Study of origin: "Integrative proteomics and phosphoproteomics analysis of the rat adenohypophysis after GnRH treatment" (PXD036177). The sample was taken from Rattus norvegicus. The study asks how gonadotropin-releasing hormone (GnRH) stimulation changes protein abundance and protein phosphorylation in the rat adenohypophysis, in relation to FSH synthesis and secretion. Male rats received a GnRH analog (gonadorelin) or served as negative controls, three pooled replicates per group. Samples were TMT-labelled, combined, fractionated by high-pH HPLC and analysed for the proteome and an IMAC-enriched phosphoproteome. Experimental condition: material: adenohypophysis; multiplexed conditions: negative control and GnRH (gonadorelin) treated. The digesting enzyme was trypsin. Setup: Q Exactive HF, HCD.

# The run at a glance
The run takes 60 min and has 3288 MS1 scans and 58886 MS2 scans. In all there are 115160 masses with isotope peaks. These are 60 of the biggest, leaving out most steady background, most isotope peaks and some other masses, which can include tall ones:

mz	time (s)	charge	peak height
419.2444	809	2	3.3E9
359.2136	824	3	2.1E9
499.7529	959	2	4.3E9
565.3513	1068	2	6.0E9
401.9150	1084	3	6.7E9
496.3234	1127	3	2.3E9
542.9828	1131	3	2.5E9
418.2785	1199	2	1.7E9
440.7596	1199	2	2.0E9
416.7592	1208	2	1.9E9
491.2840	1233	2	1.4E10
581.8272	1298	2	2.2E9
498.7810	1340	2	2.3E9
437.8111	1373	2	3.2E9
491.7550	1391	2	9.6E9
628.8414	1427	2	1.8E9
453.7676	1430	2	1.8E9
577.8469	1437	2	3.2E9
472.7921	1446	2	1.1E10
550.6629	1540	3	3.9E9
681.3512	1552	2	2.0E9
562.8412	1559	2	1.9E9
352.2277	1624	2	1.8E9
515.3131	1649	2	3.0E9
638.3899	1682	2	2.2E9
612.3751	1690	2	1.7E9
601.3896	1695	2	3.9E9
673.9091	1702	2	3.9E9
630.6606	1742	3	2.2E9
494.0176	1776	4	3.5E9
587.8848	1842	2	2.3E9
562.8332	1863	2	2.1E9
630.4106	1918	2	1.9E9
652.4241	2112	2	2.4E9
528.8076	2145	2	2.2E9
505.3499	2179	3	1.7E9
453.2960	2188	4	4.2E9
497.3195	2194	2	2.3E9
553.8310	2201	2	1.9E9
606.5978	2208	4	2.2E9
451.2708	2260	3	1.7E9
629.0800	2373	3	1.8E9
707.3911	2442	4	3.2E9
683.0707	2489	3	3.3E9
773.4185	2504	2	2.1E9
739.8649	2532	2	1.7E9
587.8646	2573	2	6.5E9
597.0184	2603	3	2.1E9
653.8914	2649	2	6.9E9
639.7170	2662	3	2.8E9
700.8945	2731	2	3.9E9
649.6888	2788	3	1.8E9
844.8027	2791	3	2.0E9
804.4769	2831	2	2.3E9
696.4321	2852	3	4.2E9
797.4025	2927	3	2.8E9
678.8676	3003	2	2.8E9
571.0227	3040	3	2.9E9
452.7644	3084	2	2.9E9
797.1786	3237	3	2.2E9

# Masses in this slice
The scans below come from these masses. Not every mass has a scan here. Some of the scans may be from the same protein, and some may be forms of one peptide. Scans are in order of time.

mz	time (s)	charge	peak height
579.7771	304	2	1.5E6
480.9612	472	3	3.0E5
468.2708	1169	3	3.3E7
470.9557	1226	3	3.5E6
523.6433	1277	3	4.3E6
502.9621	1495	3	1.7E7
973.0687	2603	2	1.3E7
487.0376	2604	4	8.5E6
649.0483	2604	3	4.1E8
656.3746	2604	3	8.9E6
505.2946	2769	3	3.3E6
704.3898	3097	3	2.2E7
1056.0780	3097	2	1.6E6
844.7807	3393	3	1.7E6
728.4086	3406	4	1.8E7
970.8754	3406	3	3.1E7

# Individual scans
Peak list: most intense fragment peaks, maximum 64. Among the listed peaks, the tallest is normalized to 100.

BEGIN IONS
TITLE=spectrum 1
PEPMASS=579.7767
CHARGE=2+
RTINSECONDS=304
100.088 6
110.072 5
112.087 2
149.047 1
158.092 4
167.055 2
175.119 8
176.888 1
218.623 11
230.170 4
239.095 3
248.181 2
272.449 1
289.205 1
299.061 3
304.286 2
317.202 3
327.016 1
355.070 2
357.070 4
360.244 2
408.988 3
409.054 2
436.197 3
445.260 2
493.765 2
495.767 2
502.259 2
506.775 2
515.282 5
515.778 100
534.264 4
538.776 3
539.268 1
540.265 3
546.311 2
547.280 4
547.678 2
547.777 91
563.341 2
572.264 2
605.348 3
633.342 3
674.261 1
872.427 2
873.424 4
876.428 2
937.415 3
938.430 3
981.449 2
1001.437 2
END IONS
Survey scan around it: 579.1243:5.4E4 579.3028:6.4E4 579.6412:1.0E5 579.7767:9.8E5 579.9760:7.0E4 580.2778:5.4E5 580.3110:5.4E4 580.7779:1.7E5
Candidate: (tmt)-SQTSM(ox)GM(ox)R - 90%
Source protein: Calcium uptake protein 1, mitochondrial (Micu1, Q6P6Q9)
Peak identities:
y1: 175.119
b1: 317.202
b2: 445.260
b3: 546.311
b4: 633.342
y1-NH3: 158.092
a1: 289.205
a4: 605.348
p-CH4SO 2+: 547.777
immonium R-NH3: 112.087
cleaved tag: 230.170

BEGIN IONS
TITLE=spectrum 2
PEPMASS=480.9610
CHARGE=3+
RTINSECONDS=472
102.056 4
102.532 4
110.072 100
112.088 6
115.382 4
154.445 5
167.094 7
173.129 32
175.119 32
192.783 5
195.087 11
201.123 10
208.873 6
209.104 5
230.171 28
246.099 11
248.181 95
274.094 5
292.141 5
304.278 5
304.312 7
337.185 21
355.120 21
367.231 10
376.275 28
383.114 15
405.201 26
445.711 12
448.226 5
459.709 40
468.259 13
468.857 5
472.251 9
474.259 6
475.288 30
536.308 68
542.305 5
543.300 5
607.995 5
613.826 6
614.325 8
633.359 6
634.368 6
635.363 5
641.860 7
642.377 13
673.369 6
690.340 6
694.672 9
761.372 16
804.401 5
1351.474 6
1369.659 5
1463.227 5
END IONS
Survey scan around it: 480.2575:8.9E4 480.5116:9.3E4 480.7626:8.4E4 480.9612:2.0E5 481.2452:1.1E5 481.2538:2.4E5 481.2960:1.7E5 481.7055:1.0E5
Candidate: not identified

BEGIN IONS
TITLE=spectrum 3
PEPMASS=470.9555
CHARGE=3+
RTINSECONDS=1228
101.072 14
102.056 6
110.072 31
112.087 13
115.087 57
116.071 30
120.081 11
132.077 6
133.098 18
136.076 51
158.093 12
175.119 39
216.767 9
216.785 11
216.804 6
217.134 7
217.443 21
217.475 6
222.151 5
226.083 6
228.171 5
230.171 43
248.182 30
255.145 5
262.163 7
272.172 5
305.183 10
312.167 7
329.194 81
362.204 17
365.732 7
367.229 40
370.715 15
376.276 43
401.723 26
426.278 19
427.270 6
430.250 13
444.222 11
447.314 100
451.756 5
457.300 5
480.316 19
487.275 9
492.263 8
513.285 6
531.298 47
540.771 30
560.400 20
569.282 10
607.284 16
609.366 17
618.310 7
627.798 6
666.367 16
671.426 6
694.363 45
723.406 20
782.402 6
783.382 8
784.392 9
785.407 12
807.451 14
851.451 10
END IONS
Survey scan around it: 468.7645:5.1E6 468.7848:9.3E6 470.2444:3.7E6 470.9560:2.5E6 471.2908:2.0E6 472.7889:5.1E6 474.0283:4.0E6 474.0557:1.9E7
Candidate: (tmt)-HLENQIAK(tmt) - 99%
Source protein: RB1-inducible coiled-coil protein 1 (Rb1cc1, D3ZHK4)
Peak identities:
y1: 376.276
y2: 447.314
y3: 560.400
b1: 367.229
b2: 480.316
b3: 609.366
b3 2+: 305.183
b4: 723.406
b4 2+: 362.204
b5: 851.451
y4-NH3: 671.426
immonium Q: 101.072
immonium E: 102.056
immonium H: 110.072
cleaved tag: 230.171

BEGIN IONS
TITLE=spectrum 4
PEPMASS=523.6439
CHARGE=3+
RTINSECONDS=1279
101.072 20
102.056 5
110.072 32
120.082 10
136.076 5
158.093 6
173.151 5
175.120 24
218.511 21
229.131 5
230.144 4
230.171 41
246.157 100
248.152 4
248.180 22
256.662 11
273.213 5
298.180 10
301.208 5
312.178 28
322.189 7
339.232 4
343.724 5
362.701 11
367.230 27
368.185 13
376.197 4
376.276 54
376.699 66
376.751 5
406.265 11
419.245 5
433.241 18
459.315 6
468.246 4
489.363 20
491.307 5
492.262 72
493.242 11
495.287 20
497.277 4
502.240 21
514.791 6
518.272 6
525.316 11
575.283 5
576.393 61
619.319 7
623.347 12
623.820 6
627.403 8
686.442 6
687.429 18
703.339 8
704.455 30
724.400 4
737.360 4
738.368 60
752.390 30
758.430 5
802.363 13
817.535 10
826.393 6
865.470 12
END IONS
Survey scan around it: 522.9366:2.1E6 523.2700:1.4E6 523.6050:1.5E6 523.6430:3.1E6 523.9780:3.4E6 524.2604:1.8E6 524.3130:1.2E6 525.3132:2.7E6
Candidate: (tmt)-HQQELQSLK(tmt) - 99%
Source protein: RB1-inducible coiled-coil protein 1 (Rb1cc1, D3ZHK4)
Peak identities:
y1: 376.276
y2: 489.363
y3: 576.393
y4: 704.455
y5: 817.535
b1: 367.230
b2: 495.287
b3: 623.347
b3 2+: 312.178
b4: 752.390
b4 2+: 376.699
b5: 865.470
b5 2+: 433.241
y4-H2O: 686.442
y4-NH3: 687.429
y4-H2O 2+: 343.724
b4-NH3 2+: 368.185
a1: 339.232
a4: 724.400
immonium Q: 101.072
immonium E: 102.056
immonium H: 110.072
cleaved tag: 230.171
Probable co-eluting peptide: (tmt)-NC(cam)AQFVTGSQAR [z=3] - y1 175.120, y2 246.157, y5 518.272, b3 575.283, y6 619.319, b4 703.339

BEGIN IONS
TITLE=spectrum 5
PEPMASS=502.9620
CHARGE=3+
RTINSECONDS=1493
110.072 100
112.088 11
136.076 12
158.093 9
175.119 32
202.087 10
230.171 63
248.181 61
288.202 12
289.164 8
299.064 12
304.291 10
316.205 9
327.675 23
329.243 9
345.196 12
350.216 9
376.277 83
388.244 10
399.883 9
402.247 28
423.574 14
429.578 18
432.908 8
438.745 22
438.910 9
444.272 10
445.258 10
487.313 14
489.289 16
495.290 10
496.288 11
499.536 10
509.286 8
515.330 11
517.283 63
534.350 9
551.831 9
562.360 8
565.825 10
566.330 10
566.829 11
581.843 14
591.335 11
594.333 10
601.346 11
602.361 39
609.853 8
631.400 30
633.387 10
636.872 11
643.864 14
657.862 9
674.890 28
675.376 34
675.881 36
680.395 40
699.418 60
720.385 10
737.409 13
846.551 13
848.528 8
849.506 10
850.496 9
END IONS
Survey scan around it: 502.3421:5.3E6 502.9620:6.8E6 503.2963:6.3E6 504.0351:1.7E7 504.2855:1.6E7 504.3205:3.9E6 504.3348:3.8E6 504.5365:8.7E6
Candidate: (tmt)-DVFERPSAK(tmt) - 99%
Source protein: Microfibrillar-associated protein 1A (Mfap1a, D4ACM9)
Peak identities:
y1: 376.277
y3: 534.350
y4: 631.400
y4 2+: 316.205
y8 2+: 581.843
b1: 345.196
b2: 444.272
b3: 591.335
b4: 720.385
b5 2+: 438.745
immonium R-NH3: 112.088
cleaved tag: 230.171

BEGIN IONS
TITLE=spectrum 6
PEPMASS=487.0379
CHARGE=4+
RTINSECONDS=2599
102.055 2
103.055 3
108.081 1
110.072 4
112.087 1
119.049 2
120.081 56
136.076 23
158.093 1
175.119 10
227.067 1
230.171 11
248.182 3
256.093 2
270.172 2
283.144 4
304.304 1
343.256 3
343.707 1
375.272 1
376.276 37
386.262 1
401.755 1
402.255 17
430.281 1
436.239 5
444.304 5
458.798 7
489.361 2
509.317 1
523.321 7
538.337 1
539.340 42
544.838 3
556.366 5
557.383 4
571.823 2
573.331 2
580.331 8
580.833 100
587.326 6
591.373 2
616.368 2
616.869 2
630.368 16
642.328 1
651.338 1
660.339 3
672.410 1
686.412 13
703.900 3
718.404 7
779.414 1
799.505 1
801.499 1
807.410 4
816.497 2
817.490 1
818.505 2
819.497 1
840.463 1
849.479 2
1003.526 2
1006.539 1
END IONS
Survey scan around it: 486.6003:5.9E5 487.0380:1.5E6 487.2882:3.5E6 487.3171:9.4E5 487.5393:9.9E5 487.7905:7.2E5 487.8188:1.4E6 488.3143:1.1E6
Candidate: (tmt)-TK(tmt)DIEDVFYK(tmt) - 99%
Source protein: Serine/arginine-rich splicing factor 1 (Srsf1, A0A8I6GMR8)
Peak identities:
y1: 376.276
y2: 539.340
y2 2+: 270.172
y3: 686.412
y3 2+: 343.707
y7 2+: 571.823
b3 2+: 402.255
b4 2+: 458.798
b5 2+: 523.321
b6 2+: 580.833
b7 2+: 630.368
b8 2+: 703.900
immonium E: 102.055
immonium F: 120.081
immonium Y: 136.076
cleaved tag: 230.171

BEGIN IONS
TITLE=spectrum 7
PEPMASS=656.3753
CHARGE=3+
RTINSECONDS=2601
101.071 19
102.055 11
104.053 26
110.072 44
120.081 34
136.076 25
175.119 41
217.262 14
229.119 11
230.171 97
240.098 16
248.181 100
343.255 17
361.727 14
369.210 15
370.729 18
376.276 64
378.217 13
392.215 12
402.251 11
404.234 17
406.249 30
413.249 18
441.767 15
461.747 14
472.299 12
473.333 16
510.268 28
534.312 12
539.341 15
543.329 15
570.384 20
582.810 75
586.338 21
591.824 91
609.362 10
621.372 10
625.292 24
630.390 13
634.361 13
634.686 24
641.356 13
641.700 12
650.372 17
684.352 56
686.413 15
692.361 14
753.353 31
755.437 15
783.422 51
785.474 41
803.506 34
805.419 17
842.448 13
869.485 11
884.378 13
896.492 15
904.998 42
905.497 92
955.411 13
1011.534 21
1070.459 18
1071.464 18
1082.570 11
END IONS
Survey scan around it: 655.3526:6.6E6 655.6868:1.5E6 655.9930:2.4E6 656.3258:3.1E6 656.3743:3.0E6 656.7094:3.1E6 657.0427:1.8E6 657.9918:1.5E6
Compared with scan 6, the neutral mass is about 21.98 Da heavier. Shared peaks include scan 6's b3 2+, y1, y2 and y3. Moved by the same mass, divided by the ion's charge: scan 6's b5 2+ to 534.312, b6 2+ to 591.824, b7 2+ to 641.356, y7 2+ to 582.810.
Candidate: (tmt)-TK(tmt)DIEDVFYK(tmt) + a sodium ion in place of a proton (+21.982 Da) (site open) - 90%
Source protein: Serine/arginine-rich splicing factor 1 (Srsf1, A0A8I6GMR8)
Peak identities:
y1: 376.276
y2: 539.341
y3: 686.413
y4: 785.474
y7 2+: 582.810
b3: 803.506
b3 2+: 402.251
b5 2+: 534.312
b6 2+: 591.824
b7 2+: 641.356
p-H2O 3+: 650.372
immonium F: 120.081
immonium Y: 136.076
cleaved tag: 230.171

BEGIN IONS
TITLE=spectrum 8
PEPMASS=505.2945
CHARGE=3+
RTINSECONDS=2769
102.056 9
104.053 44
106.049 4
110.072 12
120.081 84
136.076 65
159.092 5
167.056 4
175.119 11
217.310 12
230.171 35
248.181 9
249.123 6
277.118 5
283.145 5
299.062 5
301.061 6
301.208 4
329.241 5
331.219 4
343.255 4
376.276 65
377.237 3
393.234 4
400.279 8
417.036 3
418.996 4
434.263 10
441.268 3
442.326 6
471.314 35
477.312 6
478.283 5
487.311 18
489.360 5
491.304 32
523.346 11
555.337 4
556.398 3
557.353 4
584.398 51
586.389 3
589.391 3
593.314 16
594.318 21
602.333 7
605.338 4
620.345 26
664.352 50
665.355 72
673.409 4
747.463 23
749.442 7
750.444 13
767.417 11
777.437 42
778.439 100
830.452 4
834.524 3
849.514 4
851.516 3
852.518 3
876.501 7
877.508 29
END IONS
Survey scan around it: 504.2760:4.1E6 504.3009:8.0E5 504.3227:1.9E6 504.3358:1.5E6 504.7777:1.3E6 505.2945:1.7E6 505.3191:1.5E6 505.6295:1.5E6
Candidate: (tmt)-AVALYFEDK(tmt) - 99%
Source protein: Tripartite motif-containing 33 (Trim33, A0ABK0M0K4)
Peak identities:
y1: 376.276
y2: 491.304
y3: 620.345
y4: 767.417
b1: 301.208
b2: 400.279
b3: 471.314
b4: 584.398
b5: 747.463
y3-H2O: 602.333
immonium E: 102.056
immonium F: 120.081
immonium Y: 136.076
cleaved tag: 230.171

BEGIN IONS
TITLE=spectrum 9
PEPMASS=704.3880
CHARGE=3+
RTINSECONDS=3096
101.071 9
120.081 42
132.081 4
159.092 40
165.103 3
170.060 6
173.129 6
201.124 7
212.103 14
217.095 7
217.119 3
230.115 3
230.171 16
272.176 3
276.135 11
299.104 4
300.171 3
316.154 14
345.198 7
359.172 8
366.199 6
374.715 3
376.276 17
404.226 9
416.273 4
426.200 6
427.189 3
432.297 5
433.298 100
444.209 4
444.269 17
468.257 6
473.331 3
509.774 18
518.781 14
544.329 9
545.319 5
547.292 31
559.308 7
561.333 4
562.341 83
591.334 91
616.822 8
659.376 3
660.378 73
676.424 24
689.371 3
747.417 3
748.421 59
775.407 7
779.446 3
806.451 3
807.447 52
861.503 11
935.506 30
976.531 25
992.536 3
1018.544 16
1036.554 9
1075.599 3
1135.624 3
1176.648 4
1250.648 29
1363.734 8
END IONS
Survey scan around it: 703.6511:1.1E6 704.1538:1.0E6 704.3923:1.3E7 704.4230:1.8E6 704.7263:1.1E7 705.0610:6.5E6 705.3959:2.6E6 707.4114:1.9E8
Candidate: (tmt)-TTDIFQTVDLWEGK(tmt) - 99%
Source protein: Transgelin-2 (Tagln2, Q5XFX0) (or a close relative)
Peak identities:
y1: 376.276
y2: 433.298
y3: 562.341
y4: 748.421
y4 2+: 374.715
y5: 861.503
y6: 976.531
y7: 1075.599
y8: 1176.648
b3: 547.292
b4: 660.378
b5: 807.447
b6: 935.506
b7: 1036.554
b8: 1135.624
b9: 1250.648
b10: 1363.734
y2-NH3: 416.273
y3-H2O: 544.329
y3-NH3: 545.319
y4-NH3 2+: 366.199
b7-H2O: 1018.544
a5: 779.446
TV-CO internal: 173.129
TV internal: 201.124
QT-H2O internal: 212.103
QT internal: 230.115
LW-CO internal: 272.176
FQ internal: 276.135
LW internal: 300.171
QTVD internal: 444.209
immonium Q: 101.071
immonium F: 120.081
immonium W: 159.092
cleaved tag: 230.171

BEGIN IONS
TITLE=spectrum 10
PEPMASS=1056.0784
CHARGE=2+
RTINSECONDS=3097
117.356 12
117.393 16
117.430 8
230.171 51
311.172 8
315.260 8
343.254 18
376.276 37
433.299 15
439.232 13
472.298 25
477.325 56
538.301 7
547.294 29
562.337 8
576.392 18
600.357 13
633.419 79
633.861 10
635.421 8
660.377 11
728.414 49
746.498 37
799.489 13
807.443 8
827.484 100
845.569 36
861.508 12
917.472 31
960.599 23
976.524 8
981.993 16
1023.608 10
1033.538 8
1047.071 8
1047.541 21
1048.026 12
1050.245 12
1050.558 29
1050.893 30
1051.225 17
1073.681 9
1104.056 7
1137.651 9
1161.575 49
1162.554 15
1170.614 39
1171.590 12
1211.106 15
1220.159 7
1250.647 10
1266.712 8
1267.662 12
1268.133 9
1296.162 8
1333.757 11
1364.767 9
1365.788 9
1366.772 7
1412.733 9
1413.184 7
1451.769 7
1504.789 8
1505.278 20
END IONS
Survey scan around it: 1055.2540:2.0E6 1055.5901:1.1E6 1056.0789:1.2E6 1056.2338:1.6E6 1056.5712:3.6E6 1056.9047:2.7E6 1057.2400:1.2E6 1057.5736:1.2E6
The same neutral mass as scan 9, in a different charge state and at about the same time. Recurring here: that scan's b4, b5, b9, y1, y2, y3, y5 and y6.
Candidate: (tmt)-TTDIFQTVDLWEGK(tmt) - 90%
Source protein: Transgelin-2 (Tagln2, Q5XFX0) (or a close relative)
Peak identities:
y1: 376.276
y2: 433.299
y3: 562.337
y5: 861.508
y6: 976.524
y7 2+: 538.301
y10: 1451.769
b3: 547.294
b4: 660.377
b5: 807.443
b9: 1250.647
p-H2O 2+: 1047.071
p-NH3 2+: 1047.541
cleaved tag: 230.171

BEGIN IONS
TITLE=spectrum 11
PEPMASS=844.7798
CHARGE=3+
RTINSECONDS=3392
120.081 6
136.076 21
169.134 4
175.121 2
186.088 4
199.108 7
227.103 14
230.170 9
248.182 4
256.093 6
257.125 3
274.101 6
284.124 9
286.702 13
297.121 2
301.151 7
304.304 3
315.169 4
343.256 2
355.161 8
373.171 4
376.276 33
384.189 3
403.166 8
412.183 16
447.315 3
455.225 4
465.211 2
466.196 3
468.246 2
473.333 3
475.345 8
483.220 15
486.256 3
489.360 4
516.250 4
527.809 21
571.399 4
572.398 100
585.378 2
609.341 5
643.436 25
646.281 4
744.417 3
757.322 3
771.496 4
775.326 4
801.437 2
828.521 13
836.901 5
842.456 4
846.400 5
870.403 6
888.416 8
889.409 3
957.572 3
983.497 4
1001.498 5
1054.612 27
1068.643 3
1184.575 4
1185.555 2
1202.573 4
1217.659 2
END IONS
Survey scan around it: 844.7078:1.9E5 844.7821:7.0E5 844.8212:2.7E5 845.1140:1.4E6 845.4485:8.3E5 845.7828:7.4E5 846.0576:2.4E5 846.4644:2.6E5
Candidate: DGTVLC(cam)ELINSLYPEGQAPVK(tmt) - 99%
Source protein: Transgelin-2 (Tagln2, Q5XFX0)
Peak identities:
y1: 376.276
y2: 475.345
y3: 572.398
y3 2+: 286.702
y4: 643.436
y5: 771.496
y6: 828.521
y8: 1054.612
y8 2+: 527.809
y9 2+: 609.341
b3: 274.101
b4: 373.171
b5: 486.256
b6: 646.281
b7: 775.326
b8: 888.416
b9: 1001.498
b11: 1202.573
b3-H2O: 256.093
b4-H2O: 355.161
b5-H2O: 468.246
b7-H2O: 757.322
b8-H2O: 870.403
b9-H2O: 983.497
b11-H2O: 1184.575
b11-NH3: 1185.555
GQ internal: 186.088
PE-CO internal: 199.108
PE internal: 227.103
GQA internal: 257.125
PEG internal: 284.124
INS internal: 315.169
LC(cam)E internal: 403.166
PEGQ internal: 412.183
PEGQA internal: 483.220
LC(cam)EL internal: 516.250
immonium Y: 136.076
cleaved tag: 230.170

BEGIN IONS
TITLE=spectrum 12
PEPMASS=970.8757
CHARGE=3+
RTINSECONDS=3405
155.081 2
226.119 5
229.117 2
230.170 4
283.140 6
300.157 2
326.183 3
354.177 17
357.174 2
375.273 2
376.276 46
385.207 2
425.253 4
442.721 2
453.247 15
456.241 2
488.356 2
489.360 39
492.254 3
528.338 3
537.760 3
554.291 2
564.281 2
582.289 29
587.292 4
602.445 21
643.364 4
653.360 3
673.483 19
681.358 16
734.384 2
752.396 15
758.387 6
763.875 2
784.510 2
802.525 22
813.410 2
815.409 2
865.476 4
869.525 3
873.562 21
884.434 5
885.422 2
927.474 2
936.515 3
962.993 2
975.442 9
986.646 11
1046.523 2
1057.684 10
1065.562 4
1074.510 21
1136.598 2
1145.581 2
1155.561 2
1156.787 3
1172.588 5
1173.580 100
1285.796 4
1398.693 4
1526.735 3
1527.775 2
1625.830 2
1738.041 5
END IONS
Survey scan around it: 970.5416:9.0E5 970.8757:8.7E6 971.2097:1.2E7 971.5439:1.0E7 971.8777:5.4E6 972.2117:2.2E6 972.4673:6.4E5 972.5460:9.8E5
Candidate: (tmt)-NAIDDGC(cam)VVPGAGAVEVALAEALIK(tmt) - 99%
Source protein: T-complex protein 1 subunit zeta (Cct6a, F7ELS2)
Peak identities:
y1: 376.276
y2: 489.360
y3: 602.445
y4: 673.483
y5: 802.525
y6: 873.562
y7: 986.646
y8: 1057.684
y10: 1285.796
y16: 1738.041
y16 2+: 869.525
b3: 528.338
b4: 643.364
b5: 758.387
b6: 815.409
b7: 975.442
b8: 1074.510
b9: 1173.580
b12: 1398.693
b15: 1625.830
y5-H2O: 784.510
b9-H2O: 1155.561
a8: 1046.523
a9: 1145.581
PG internal: 155.081
PGA internal: 226.119
ID internal: 229.117
PGAG internal: 283.140
AID internal: 300.157
PGAGA internal: 354.177
ALAE internal: 385.207
PGAGAV internal: 453.247
cleaved tag: 230.170

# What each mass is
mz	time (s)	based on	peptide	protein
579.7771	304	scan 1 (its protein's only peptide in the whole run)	(tmt)-SQTSM(ox)GM(ox)R	Micu1 (rests on one peptide)
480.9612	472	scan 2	unassigned	-
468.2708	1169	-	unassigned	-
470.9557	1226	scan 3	(tmt)-HLENQIAK(tmt)	Rb1cc1
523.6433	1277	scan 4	(tmt)-HQQELQSLK(tmt)	Rb1cc1
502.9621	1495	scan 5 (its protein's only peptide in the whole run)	(tmt)-DVFERPSAK(tmt)	Mfap1a (rests on one peptide)
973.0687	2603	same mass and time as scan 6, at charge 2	(tmt)-TK(tmt)DIEDVFYK(tmt)	Srsf1
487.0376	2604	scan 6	(tmt)-TK(tmt)DIEDVFYK(tmt)	Srsf1
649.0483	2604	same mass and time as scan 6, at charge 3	(tmt)-TK(tmt)DIEDVFYK(tmt)	Srsf1
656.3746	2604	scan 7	(tmt)-TK(tmt)DIEDVFYK(tmt) and a sodium ion in place of a proton (+21.982 Da), position not fixed by the fragments	Srsf1
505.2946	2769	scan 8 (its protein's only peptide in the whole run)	(tmt)-AVALYFEDK(tmt)	Trim33 (rests on one peptide)
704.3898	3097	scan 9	(tmt)-TTDIFQTVDLWEGK(tmt)	Tagln2 (or a close relative)
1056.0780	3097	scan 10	(tmt)-TTDIFQTVDLWEGK(tmt)	Tagln2 (or a close relative)
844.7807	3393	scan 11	DGTVLC(cam)ELINSLYPEGQAPVK(tmt)	Tagln2
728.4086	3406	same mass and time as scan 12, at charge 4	(tmt)-NAIDDGC(cam)VVPGAGAVEVALAEALIK(tmt)	Cct6a
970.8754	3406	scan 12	(tmt)-NAIDDGC(cam)VVPGAGAVEVALAEALIK(tmt)	Cct6a

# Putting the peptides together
- Scans 3 and 4: 2 peptides of RB1-inducible coiled-coil protein 1 (Rb1cc1, D3ZHK4). These scans cover residues 862-870 and 1262-1269 of its 1588 residues.
- Scans 9, 10 and 11: 2 peptides of Transgelin-2 (Tagln2, Q5XFX0). These scans cover residues 58-78 and 107-120 of its 199 residues. 1 of the peptides could also come from a close relative.